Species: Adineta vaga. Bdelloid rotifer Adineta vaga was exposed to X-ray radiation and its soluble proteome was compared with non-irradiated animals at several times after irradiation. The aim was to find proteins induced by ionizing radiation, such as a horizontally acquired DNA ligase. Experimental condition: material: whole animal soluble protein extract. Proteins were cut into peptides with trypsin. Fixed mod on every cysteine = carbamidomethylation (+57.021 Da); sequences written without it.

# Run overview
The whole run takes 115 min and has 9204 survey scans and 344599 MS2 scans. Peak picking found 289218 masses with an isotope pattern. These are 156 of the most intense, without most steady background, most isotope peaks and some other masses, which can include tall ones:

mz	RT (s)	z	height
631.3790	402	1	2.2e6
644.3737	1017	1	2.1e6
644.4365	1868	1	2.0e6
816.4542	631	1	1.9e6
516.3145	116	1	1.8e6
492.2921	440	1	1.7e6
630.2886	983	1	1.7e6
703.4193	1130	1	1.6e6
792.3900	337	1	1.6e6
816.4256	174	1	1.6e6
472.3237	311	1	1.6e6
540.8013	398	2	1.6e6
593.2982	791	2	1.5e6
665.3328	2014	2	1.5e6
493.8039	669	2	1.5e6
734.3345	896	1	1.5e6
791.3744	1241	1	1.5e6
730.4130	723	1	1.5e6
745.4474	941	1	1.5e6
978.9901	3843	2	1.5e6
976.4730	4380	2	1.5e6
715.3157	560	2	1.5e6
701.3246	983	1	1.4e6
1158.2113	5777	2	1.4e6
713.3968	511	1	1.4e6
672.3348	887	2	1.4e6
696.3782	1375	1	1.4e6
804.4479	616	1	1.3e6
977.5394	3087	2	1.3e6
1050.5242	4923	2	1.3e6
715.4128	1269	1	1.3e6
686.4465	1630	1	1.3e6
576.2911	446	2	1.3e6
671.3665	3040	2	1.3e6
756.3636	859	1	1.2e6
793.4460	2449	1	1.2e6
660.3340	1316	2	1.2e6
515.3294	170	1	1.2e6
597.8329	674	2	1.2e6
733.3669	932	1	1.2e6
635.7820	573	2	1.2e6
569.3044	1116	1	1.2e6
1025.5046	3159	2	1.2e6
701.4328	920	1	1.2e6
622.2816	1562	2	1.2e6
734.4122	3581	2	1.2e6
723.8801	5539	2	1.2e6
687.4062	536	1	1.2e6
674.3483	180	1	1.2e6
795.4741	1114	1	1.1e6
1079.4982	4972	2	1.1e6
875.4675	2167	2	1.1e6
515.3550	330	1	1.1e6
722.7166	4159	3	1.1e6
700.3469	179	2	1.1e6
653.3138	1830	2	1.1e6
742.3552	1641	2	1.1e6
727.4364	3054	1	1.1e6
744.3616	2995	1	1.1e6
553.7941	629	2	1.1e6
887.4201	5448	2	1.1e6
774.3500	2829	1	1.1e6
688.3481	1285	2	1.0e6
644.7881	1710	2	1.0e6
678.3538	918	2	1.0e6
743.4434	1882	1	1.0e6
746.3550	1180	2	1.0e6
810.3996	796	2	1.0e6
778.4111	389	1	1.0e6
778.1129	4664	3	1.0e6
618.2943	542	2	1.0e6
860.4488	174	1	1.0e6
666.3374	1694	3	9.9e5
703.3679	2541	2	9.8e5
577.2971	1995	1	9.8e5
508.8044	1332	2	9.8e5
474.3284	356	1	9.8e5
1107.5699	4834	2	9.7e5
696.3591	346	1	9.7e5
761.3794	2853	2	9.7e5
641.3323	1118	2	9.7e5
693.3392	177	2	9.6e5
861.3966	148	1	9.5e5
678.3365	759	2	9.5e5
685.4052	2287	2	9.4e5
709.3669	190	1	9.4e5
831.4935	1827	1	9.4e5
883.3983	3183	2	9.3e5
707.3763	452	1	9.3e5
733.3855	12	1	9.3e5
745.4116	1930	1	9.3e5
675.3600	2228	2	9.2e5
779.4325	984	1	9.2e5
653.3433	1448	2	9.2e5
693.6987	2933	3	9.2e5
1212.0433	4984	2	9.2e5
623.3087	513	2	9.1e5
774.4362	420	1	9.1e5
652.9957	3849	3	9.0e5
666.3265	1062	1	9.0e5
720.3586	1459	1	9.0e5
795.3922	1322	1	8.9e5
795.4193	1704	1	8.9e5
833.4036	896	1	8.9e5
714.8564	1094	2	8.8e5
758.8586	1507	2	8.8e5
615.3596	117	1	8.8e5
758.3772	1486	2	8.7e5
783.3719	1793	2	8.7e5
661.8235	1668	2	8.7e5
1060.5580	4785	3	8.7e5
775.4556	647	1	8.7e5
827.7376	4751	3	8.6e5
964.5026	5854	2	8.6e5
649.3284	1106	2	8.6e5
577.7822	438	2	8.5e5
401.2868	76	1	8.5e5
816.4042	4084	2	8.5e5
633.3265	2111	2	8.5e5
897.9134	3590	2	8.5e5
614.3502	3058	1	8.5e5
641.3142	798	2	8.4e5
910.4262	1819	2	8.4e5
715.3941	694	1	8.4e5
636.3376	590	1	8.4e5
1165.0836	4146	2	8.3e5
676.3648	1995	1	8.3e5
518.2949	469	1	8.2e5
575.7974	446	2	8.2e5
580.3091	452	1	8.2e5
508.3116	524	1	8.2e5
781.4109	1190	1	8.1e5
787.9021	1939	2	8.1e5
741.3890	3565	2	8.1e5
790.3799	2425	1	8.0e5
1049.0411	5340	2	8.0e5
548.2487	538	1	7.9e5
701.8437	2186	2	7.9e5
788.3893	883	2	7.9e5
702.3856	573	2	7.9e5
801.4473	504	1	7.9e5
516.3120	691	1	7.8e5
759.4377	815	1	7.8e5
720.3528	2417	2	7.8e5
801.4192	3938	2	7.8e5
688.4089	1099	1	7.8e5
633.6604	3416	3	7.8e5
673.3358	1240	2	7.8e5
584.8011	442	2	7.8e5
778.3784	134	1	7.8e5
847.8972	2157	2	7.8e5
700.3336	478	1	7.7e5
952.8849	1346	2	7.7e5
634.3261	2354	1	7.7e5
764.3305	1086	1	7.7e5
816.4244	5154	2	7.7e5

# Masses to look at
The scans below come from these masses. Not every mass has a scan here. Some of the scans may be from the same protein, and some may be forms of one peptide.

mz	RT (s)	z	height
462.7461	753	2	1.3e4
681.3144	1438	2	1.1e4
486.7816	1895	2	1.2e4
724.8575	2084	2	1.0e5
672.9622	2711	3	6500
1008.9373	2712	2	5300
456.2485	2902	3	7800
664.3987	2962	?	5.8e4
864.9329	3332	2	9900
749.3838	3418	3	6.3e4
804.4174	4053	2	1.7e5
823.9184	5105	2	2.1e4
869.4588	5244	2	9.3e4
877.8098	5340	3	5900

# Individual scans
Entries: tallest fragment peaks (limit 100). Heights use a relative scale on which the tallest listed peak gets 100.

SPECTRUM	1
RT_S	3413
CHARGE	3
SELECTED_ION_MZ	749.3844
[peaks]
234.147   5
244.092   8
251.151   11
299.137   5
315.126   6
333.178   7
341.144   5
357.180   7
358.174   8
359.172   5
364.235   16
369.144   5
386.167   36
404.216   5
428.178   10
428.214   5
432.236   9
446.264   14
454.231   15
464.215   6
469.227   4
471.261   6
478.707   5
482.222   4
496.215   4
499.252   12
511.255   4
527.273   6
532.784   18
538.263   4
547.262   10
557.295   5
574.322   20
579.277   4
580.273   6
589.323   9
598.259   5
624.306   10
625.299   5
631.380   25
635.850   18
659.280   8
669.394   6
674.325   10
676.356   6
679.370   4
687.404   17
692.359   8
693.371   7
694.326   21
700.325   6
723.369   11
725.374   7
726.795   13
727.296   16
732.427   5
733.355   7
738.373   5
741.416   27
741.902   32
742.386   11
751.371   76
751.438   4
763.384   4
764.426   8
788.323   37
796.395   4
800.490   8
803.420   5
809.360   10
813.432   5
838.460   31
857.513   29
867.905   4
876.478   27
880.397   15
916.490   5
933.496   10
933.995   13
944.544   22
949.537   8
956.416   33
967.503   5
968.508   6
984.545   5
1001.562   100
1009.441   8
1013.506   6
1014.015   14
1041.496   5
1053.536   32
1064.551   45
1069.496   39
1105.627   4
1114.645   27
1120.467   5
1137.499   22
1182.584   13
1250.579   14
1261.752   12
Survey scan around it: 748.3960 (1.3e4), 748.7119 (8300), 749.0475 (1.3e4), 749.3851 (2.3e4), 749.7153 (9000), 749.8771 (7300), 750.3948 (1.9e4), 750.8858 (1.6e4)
Hits:
- DTAAHYEPALLPEPNHVMLK, probable, 90%
Protein: 5'-AMP-activated protein kinase subunit beta-1 (EDS130_LOCUS17186, A0A815GT98, Adineta ricciae)
Annotation: y6 741.416, y7 838.460, y8 967.503, y9 1064.551, y9(2+) 532.784, y10(2+) 589.323, b5 496.215, b6 659.280, b7 788.323, b9 956.416, b9(2+) 478.707, b10 1069.496, b11 1182.584, b4-H2O 341.144, a10 1041.496, int(PEPNHV) 674.325, int(PNHVML) 692.359, y8 M+1 968.508

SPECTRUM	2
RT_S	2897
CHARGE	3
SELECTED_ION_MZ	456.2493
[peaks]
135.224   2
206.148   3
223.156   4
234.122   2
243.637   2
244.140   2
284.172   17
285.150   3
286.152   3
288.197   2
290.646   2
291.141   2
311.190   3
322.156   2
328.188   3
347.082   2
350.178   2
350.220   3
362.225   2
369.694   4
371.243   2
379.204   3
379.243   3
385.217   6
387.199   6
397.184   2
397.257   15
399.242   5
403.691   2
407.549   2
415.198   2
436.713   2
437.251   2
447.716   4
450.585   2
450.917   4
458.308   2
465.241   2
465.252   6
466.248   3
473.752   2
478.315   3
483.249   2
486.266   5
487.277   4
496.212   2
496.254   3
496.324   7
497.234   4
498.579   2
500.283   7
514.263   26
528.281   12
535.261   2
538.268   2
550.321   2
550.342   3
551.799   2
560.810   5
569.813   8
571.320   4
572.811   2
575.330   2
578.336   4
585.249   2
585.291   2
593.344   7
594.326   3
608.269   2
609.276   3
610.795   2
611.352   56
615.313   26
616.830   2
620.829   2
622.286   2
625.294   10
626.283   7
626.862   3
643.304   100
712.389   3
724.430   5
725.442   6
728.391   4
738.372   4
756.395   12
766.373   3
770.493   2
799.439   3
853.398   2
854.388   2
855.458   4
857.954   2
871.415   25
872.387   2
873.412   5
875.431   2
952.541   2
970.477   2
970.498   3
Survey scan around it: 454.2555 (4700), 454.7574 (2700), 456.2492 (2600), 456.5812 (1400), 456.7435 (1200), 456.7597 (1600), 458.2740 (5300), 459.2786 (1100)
Hits:
- DLREELDVLHK, secure, 99%
Protein: NUDE domain-containing protein (XAT740_LOCUS30183, A0A815FJ90, Adineta ricciae)
Annotation: y2 284.172, y3 397.257, y4 496.324, y5 611.352, y6 724.430, y9(2+) 569.813, b3 385.217, b4 514.263, b5 643.304, b5(2+) 322.156, b6 756.395, b7 871.415, b8 970.477, y3-H2O 379.243, y4-H2O 478.315, y5-H2O 593.344, y5-NH3 594.326, y8-NH3(2+) 483.249, y9-H2O(2+) 560.810, b4-H2O 496.254, b4-NH3 497.234, b5-H2O 625.294, b5-NH3 626.283, b6-H2O 738.372, b6-H2O(2+) 369.694, b7-H2O 853.398, b7-NH3 854.388, a4 486.266, a5 615.313, a6 728.391, int(RE) 286.152, int(LDV) 328.188, int(VLH) 350.220, int(LREE) 528.281

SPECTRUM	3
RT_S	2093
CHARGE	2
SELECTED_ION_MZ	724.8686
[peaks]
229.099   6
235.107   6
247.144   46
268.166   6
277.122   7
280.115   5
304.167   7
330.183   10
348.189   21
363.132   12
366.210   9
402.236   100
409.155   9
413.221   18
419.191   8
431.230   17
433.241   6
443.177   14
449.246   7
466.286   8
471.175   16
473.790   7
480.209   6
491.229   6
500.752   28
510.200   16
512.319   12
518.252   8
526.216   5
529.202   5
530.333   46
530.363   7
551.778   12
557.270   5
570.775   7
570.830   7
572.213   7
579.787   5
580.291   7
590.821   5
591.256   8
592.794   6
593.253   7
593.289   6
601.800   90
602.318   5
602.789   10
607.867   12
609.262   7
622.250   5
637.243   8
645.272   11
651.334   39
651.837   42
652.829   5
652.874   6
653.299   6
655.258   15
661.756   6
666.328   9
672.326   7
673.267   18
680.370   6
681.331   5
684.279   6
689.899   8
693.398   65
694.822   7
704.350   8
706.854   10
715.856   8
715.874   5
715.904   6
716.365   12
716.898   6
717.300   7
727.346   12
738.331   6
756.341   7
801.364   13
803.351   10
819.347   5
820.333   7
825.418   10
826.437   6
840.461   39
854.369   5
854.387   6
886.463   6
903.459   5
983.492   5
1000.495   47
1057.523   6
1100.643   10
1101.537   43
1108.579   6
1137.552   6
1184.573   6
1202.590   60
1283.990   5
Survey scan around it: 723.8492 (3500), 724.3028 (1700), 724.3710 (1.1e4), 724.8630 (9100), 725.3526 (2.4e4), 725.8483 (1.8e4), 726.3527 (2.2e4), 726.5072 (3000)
Hits:
- FVTTCFYKPTGK, secure, 99%
Protein: 5'-AMP-activated protein kinase subunit beta-1 (EDS130_LOCUS17186, A0A815GT98, Adineta ricciae)
Annotation: y4 402.236, y5 530.333, y6 693.398, y7 840.461, y8 1000.495, y8(2+) 500.752, y9 1101.537, y10 1202.590, y10(2+) 601.800, y11(2+) 651.334, b2 247.144, b3 348.189, b4 449.246, b5 609.262, b6 756.341, y5-H2O 512.319, y10-H2O 1184.573, y10-H2O(2+) 592.794, y10-NH3(2+) 593.289, b3-H2O 330.183, b4-H2O 431.230, b5-H2O 591.256, b6-H2O 738.331, precursor-H2O(2+) 715.856, precursor-NH3(2+) 716.365, int(TTC) 363.132, int(TCF) 409.155, int(TTCF) 510.200, y11(2+) M+1 651.837

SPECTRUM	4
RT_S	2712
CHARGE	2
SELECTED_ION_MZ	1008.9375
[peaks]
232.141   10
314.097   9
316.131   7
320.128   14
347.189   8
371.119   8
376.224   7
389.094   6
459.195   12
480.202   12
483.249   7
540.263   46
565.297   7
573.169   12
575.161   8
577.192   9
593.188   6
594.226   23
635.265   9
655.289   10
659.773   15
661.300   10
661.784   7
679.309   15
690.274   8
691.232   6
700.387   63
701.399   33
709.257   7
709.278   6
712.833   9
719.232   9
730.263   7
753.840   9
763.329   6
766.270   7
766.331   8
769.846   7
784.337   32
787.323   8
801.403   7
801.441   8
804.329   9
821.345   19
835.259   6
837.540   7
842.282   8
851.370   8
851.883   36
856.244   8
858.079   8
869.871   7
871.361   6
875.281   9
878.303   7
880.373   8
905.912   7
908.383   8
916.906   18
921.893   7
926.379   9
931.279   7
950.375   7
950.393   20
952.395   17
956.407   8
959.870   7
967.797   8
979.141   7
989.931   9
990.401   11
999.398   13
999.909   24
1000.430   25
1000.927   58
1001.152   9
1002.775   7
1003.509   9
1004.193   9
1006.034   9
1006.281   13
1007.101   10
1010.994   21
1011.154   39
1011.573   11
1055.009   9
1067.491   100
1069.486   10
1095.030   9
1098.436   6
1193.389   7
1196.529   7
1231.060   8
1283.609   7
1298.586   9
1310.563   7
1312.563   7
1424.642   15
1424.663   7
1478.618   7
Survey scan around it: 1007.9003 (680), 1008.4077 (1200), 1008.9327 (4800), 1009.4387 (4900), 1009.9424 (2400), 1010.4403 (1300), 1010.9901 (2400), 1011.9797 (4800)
Hits:
- WEYDLNEPSIDDGHNGR, secure, 99%
Protein: 5'-AMP-activated protein kinase subunit beta-1 (EDS130_LOCUS17186, A0A815GT98, Adineta ricciae)
Annotation: y2 232.141, y4 483.249, y5 540.263, y6 655.289, y10 1067.491, y11 1196.529, y12 1310.563, y14(2+) 769.846, y15(2+) 851.370, b2 316.131, b4 594.226, b6 821.345, b7 950.393, b16(2+) 921.893, b6-NH3 804.329, precursor-NH3(2+) 1000.430, precursor-NH3(2+) M+1 1000.927

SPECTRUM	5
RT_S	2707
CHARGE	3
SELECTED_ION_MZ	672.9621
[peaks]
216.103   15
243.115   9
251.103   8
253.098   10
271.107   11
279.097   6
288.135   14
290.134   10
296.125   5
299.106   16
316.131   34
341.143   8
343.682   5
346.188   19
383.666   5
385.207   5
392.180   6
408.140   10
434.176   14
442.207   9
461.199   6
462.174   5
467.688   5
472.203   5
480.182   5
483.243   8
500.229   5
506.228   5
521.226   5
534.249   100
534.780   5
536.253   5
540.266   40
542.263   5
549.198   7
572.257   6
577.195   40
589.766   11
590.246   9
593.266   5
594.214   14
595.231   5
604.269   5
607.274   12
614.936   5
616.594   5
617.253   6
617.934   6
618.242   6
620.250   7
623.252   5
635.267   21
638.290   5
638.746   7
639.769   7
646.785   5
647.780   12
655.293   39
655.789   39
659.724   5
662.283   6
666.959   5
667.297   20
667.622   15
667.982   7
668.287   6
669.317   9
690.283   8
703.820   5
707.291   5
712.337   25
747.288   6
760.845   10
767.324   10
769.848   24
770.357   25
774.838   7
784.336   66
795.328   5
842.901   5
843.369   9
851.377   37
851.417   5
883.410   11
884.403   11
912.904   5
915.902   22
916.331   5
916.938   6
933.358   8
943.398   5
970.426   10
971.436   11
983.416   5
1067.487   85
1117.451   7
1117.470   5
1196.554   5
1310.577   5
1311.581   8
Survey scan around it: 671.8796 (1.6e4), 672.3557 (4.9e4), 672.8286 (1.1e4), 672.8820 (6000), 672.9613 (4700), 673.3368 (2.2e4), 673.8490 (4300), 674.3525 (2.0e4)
The same neutral mass as scan 4, at another charge and at about the same time. Recurring here: that scan's b4, y4, y5, y6, y10, y12, y14(2+) and y15(2+).
Hits:
- WEYDLNEPSIDDGHNGR, secure, 99%
Protein: 5'-AMP-activated protein kinase subunit beta-1 (EDS130_LOCUS17186, A0A815GT98, Adineta ricciae)
Annotation: y3 346.188, y4 483.243, y5 540.266, y6 655.293, y8 883.410, y8(2+) 442.207, y9 970.426, y10 1067.487, y10(2+) 534.249, y12 1310.577, y12(2+) 655.789, y13(2+) 712.337, y14(2+) 769.848, y15(2+) 851.377, y16(2+) 915.902, b2 316.131, b4 594.214, b5 707.291, y11-H2O(2+) 589.766, y11-NH3(2+) 590.246, y12-H2O(2+) 646.785, y13-NH3(2+) 703.820, y14-H2O(2+) 760.845, b7-NH3 933.358, b9-NH3 1117.451, a2 288.135, precursor-H2O(3+) 666.959, precursor-NH3(3+) 667.297, int(YD-CO) 251.103, int(YD) 279.097, int(YDL) 392.180, int(EYD) 408.140, int(DLNE) 472.203, int(YDLN) 506.228, int(EYDL) 521.226, y9 M+1 971.436, y12 M+1 1311.581

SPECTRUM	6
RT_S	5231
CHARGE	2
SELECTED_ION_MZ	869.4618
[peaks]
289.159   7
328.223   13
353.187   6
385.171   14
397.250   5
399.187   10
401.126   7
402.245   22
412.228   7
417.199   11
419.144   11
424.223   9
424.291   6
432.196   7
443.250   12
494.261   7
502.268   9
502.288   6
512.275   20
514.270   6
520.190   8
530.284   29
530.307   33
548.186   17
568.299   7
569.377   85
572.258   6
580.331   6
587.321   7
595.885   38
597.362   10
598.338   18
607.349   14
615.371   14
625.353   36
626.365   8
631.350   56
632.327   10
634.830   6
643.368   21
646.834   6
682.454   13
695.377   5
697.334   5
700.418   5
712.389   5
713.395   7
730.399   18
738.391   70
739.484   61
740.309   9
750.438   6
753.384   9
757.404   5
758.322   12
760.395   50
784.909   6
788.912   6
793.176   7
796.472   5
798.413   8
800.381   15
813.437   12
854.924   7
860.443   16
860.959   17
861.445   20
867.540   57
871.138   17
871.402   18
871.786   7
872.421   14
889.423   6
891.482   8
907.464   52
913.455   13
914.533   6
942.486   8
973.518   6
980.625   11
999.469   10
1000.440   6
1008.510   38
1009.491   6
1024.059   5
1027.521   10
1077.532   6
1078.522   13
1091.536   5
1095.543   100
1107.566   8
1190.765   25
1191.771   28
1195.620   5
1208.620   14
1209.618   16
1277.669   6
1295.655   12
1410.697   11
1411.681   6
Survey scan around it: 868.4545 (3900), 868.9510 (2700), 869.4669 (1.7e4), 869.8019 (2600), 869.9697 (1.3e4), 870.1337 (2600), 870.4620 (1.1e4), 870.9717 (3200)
Hits:
- TLLDSLSTFETQLNR, secure, 99%
Protein: NUDE domain-containing protein (XAT740_LOCUS30183, A0A815FJ90, Adineta ricciae)
Annotation: y2 289.159, y3 402.245, y4 530.307, y5 631.350, y6 760.395, y7 907.464, y8 1008.510, y9 1095.543, y11 1295.655, y12 1410.697, b3 328.223, b4 443.250, b5 530.284, b6 643.368, b7 730.399, b10 1107.566, b11 1208.620, y9-H2O 1077.532, y9-NH3 1078.522, y12-NH3(2+) 697.334, y13-H2O(2+) 753.384, b5-H2O 512.275, b6-H2O 625.353, b7-H2O 712.389, b8-H2O 813.437, a5 502.288, a6 615.371, precursor-H2O(2+) 860.443, b11 M+1 1209.618

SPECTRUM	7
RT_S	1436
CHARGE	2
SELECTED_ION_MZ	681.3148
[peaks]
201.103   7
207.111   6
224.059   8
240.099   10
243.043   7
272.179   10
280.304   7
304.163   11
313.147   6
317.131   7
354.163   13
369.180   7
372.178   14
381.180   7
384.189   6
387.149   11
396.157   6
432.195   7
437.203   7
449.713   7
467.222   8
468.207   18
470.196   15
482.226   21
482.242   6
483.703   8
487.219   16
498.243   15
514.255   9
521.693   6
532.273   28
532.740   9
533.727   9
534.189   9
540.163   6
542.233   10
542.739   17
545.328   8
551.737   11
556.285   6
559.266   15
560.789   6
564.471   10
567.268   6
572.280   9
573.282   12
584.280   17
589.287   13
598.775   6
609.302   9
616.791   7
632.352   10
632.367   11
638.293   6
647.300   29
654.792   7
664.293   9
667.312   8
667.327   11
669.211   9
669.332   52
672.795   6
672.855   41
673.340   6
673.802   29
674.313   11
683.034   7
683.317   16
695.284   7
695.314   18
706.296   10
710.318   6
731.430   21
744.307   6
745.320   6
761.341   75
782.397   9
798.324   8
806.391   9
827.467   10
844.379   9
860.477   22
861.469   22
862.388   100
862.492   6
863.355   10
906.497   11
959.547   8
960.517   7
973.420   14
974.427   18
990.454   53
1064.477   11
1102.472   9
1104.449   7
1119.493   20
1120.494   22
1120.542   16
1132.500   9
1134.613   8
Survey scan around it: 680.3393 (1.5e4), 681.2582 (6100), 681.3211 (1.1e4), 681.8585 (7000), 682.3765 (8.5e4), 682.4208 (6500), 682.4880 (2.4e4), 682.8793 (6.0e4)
Hits:
- ELEQTNDDLER, secure, 99%
Protein: NUDE domain-containing protein (XAT740_LOCUS30183, A0A815FJ90, Adineta ricciae)
Annotation: y2 304.163, y4 532.273, y5 647.300, y6 761.341, y6(2+) 381.180, y7 862.388, y8 990.454, y9 1119.493, y10(2+) 616.791, b3 372.178, y4-H2O 514.255, y6-NH3 744.307, y7-H2O 844.379, y8-NH3 973.420, y8-NH3(2+) 487.219, y9-NH3 1102.472, y9-NH3(2+) 551.737, b3-H2O 354.163, b4-H2O 482.226, precursor-NH3(2+) 672.795, y9 M+1 1120.494

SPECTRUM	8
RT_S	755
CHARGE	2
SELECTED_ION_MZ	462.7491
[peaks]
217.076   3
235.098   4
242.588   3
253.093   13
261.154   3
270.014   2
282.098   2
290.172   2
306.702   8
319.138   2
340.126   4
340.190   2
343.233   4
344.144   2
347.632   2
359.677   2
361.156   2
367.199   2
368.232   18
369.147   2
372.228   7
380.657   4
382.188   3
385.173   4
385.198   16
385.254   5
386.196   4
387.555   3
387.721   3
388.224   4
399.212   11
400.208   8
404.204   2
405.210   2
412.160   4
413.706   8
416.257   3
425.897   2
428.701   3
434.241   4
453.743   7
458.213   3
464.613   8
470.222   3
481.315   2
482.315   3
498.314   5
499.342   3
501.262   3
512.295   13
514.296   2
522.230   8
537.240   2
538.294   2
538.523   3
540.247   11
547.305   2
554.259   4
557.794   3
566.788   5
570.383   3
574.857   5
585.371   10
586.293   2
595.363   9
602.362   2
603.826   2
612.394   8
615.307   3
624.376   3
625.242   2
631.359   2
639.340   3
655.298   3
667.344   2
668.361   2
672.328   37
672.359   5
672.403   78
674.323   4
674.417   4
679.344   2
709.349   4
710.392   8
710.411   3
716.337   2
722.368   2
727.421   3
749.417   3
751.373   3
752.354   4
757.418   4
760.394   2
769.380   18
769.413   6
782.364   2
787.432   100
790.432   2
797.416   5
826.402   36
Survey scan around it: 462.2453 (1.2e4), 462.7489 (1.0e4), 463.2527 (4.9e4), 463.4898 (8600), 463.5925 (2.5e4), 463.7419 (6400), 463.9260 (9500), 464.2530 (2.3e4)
Hits:
- HDSSLPIR, favoured, 80%
Protein: 5'-AMP-activated protein kinase subunit beta-1 (EDS130_LOCUS17186, A0A815GT98, Adineta ricciae), if the peptide is right
Annotation: y3 385.254, y5 585.371, y6 672.403, y7 787.432, b2 253.093, b3 340.126, b5 540.247, y3-NH3 368.232, y4-NH3 481.315, y7-H2O 769.413, b5-H2O 522.230, precursor-H2O(2+) 453.743

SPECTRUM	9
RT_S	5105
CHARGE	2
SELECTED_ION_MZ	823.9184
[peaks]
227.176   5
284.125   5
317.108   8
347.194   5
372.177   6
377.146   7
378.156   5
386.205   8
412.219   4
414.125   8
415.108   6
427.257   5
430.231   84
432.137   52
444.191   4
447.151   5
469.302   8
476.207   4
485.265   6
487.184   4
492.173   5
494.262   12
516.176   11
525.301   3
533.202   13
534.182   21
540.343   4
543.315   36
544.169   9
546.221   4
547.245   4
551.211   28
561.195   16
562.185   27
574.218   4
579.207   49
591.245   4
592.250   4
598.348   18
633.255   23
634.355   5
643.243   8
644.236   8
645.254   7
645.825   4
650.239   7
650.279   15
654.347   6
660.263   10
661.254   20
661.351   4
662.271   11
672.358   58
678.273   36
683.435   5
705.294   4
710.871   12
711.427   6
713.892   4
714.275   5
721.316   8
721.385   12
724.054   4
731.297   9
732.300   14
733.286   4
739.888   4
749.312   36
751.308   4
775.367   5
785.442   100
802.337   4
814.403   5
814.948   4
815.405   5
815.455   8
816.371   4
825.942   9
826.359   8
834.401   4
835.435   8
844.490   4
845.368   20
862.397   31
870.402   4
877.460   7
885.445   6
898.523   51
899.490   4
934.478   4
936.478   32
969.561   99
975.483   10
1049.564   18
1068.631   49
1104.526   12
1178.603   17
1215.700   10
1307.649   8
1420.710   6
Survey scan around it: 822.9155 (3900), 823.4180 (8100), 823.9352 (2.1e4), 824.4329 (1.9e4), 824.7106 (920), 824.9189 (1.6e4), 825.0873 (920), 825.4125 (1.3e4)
Hits:
- SDNDFVAILELPEGK, secure, 99%
Protein: 5'-AMP-activated protein kinase subunit beta-1 (EDS130_LOCUS17186, A0A815GT98, Adineta ricciae)
Annotation: y4 430.231, y5 543.315, y6 672.358, y7 785.442, y8 898.523, y9 969.561, y10 1068.631, y11 1215.700, b3 317.108, b4 432.137, b5 579.207, b6 678.273, b7 749.312, b8 862.397, b9 975.483, b10 1104.526, y4-H2O 412.219, y5-H2O 525.301, y6-H2O 654.347, b4-H2O 414.125, b4-NH3 415.108, b5-H2O 561.195, b6-H2O 660.263, b6-NH3 661.254, b7-H2O 731.297, b8-NH3 845.368, a5 551.211, a6 650.279, a7 721.316, a8 834.401, precursor-NH3(2+) 815.405, int(IL) 227.176, int(PEG) 284.125, int(NDF) 377.146, int(AILE) 427.257, int(ILEL) 469.302, int(DNDF) 492.173

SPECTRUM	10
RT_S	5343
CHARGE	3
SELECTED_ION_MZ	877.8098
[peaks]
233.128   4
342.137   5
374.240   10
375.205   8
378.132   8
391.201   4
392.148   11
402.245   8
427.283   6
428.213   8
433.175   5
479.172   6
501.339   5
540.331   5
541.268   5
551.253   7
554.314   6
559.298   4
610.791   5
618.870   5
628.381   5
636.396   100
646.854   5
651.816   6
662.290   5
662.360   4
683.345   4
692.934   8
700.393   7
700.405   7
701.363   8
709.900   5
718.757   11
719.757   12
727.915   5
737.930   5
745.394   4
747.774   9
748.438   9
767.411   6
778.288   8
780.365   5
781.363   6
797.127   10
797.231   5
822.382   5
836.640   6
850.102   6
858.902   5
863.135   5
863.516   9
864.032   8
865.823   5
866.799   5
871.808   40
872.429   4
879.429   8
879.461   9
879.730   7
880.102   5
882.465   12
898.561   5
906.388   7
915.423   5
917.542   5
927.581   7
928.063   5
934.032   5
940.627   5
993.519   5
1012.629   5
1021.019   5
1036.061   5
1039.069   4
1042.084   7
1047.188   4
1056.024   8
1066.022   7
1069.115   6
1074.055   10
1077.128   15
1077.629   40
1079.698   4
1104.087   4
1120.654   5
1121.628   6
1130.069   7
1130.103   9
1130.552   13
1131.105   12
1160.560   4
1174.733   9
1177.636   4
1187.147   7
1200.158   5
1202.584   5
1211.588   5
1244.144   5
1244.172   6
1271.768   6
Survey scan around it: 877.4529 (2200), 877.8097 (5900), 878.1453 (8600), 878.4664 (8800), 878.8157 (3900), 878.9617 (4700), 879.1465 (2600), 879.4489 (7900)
Hits:
- EDFSPSDKPPFLPPHLLNIILNK, probable, 90%
Protein: a variant or close relative of 5'-AMP-activated protein kinase subunit beta-1 (EDS130_LOCUS17186, A0A815GT98, Adineta ricciae)
Annotation: y3 374.240, y8 940.627, y10 1174.733, y11 1271.768, y11(2+) 636.396, y12(2+) 692.934, y15(2+) 863.516, y16(2+) 927.581, y19(2+) 1077.128, y20(2+) 1120.654, b3 392.148, b4 479.172, b7 778.288, b8 906.388, b21-NH3(2+) 1177.636, precursor-H2O(3+) 871.808, int(PSDK) 428.213

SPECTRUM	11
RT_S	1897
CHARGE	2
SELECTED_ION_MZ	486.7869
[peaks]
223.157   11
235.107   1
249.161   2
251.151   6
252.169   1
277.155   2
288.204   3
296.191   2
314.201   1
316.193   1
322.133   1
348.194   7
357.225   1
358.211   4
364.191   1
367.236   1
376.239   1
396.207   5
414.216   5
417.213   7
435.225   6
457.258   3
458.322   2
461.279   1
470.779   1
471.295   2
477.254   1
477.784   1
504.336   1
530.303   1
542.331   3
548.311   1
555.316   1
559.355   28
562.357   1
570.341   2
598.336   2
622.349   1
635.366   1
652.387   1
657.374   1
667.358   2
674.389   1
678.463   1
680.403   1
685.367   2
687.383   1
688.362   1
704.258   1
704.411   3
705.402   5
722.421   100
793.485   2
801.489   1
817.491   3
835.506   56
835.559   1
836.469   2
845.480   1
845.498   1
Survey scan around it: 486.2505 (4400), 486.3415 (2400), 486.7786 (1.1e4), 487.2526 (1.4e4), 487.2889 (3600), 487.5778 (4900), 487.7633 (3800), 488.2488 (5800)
Hits:
- HLYALSIR, secure, 99%
Protein: 5'-AMP-activated protein kinase subunit beta-1 (EDS130_LOCUS17186, A0A815GT98, Adineta ricciae)
Annotation: y2 288.204, y5 559.355, y6 722.421, y7 835.506, b2 251.151, b3 414.216, b5 598.336, b6 685.367, y3-H2O 357.225, y3-NH3 358.211, y4-NH3 471.295, y5-NH3 542.331, y6-H2O 704.411, y6-NH3 705.402, y7-H2O 817.491, b3-H2O 396.207, b6-H2O 667.358, a2 223.157, a5 570.341, a6 657.374, precursor-H2O(2+) 477.784, int(YA) 235.107, int(LY-CO) 249.161, int(LY) 277.155, int(LYA) 348.194, int(YALS) 435.225, int(LYAL) 461.279

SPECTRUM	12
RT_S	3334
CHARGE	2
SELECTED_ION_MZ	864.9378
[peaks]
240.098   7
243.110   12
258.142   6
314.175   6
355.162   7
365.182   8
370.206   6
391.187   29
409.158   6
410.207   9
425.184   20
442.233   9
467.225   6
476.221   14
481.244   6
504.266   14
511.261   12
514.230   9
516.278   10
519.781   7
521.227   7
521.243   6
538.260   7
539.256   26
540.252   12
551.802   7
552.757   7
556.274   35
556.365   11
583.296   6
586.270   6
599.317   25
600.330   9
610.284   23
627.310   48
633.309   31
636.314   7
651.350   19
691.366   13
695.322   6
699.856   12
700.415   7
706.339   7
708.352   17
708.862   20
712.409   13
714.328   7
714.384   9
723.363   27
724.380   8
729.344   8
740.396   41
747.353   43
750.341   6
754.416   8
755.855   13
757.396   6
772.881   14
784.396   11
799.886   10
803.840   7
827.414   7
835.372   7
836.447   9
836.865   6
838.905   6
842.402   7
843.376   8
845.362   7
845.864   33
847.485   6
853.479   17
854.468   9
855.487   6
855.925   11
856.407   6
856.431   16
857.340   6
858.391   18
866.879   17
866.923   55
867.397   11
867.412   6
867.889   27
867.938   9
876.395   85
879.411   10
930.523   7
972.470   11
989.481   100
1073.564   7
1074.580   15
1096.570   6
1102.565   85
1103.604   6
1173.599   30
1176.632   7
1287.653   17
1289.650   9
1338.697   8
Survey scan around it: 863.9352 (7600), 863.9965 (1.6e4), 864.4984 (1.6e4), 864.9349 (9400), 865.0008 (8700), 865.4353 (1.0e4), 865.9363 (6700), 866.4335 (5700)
Hits:
- ALEQNALLENELDEK, secure, 99%
Protein: NUDE domain-containing protein (XAT740_LOCUS30183, A0A815FJ90, Adineta ricciae)
Annotation: y3 391.187, y4 504.266, y5 633.309, y6 747.353, y7 876.395, y8 989.481, y9 1102.565, y10 1173.599, y11 1287.653, y12(2+) 708.352, y13(2+) 772.881, b3 314.175, b4 442.233, b5 556.274, b6 627.310, b7 740.396, b8 853.479, b10 1096.570, b12 1338.697, y2-H2O 258.142, y6-H2O 729.344, y7-H2O 858.391, y8-NH3 972.470, b5-H2O 538.260, b5-NH3 539.256, b6-NH3 610.284, b7-NH3 723.363, b8-NH3 836.447, a6 599.317, precursor-H2O(2+) 855.925, precursor-NH3(2+) 856.431, int(QN) 243.110

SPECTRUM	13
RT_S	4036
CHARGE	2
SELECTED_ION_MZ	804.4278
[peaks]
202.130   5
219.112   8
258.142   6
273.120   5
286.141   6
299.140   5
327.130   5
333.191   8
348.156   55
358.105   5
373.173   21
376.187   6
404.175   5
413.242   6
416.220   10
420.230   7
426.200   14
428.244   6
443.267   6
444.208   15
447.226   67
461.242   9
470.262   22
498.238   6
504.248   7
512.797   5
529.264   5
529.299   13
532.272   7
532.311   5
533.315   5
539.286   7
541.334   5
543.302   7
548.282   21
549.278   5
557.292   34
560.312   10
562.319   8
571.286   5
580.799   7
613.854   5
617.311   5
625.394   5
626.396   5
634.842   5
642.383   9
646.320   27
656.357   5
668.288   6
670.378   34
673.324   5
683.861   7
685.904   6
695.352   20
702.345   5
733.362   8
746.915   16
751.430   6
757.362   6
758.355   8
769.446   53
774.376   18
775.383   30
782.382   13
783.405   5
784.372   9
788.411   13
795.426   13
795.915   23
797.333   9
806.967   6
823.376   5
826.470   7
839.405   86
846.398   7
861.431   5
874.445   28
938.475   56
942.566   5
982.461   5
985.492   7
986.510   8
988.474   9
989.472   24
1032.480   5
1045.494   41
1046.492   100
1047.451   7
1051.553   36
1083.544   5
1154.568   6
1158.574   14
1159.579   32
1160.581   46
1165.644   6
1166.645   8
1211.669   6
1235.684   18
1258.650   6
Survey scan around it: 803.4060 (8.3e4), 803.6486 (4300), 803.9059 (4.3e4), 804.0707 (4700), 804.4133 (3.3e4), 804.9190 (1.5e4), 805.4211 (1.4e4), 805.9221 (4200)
Hits:
- DKEALLVGSFTNWK, secure, 99%
Protein: 5'-AMP-activated protein kinase subunit beta-1 (EDS130_LOCUS17186, A0A815GT98, Adineta ricciae)
Annotation: y2 333.191, y4 548.282, y5 695.352, y6 782.382, y7 839.405, y8 938.475, y9 1051.553, y11 1235.684, y13(2+) 746.915, b3 373.173, b4 444.208, b5 557.292, b6 670.378, b7 769.446, b8 826.470, b4-H2O 426.200, b5-H2O 539.286, b7-H2O 751.430, b12-NH3 1258.650, a5 529.299, a6 642.383, precursor-H2O(2+) 795.426, precursor-NH3(2+) 795.915
Looks chimeric with: AFEVIGDVQNEIDR, 2+, precursor 802.90. Ions: b2 219.112, b3 348.156, b4 447.226, y4 532.272, b5 560.312, y5 646.320, y6 774.376, y8 988.474, y9 1045.494, y10 1158.574

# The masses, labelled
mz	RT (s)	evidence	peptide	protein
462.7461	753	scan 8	HDSSLPIR (uncertain)	5'-AMP-activated protein kinase subunit beta-1 (A0A815GT98), if the peptide is right
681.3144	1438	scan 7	ELEQTNDDLER	NUDE domain-containing protein (A0A815FJ90)
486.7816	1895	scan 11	HLYALSIR	5'-AMP-activated protein kinase subunit beta-1 (A0A815GT98)
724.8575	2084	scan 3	FVTTCFYKPTGK	5'-AMP-activated protein kinase subunit beta-1 (A0A815GT98)
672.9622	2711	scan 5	WEYDLNEPSIDDGHNGR	5'-AMP-activated protein kinase subunit beta-1 (A0A815GT98)
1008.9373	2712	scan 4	WEYDLNEPSIDDGHNGR	5'-AMP-activated protein kinase subunit beta-1 (A0A815GT98)
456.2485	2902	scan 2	DLREELDVLHK	NUDE domain-containing protein (A0A815FJ90)
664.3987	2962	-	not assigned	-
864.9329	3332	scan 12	ALEQNALLENELDEK	NUDE domain-containing protein (A0A815FJ90)
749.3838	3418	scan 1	DTAAHYEPALLPEPNHVMLK	5'-AMP-activated protein kinase subunit beta-1 (A0A815GT98)
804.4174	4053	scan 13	DKEALLVGSFTNWK	5'-AMP-activated protein kinase subunit beta-1 (A0A815GT98)
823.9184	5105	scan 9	SDNDFVAILELPEGK	5'-AMP-activated protein kinase subunit beta-1 (A0A815GT98)
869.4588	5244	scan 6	TLLDSLSTFETQLNR	NUDE domain-containing protein (A0A815FJ90)
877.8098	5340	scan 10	EDFSPSDKPPFLPPHLLNIILNK	a variant or close relative of 5'-AMP-activated protein kinase subunit beta-1 (A0A815GT98)

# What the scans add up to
- Scans 1, 3, 4, 5, 9, 10, 11 and 13: 7 peptides of 5'-AMP-activated protein kinase subunit beta-1 (EDS130_LOCUS17186, A0A815GT98, Adineta ricciae) or of its close relatives. Scan 8 may belong here too.
- Scans 2, 6, 7 and 12: 4 peptides of NUDE domain-containing protein (XAT740_LOCUS30183, A0A815FJ90, Adineta ricciae). These scans cover residues 111-121, 125-154 and 170-180 of its 389 residues.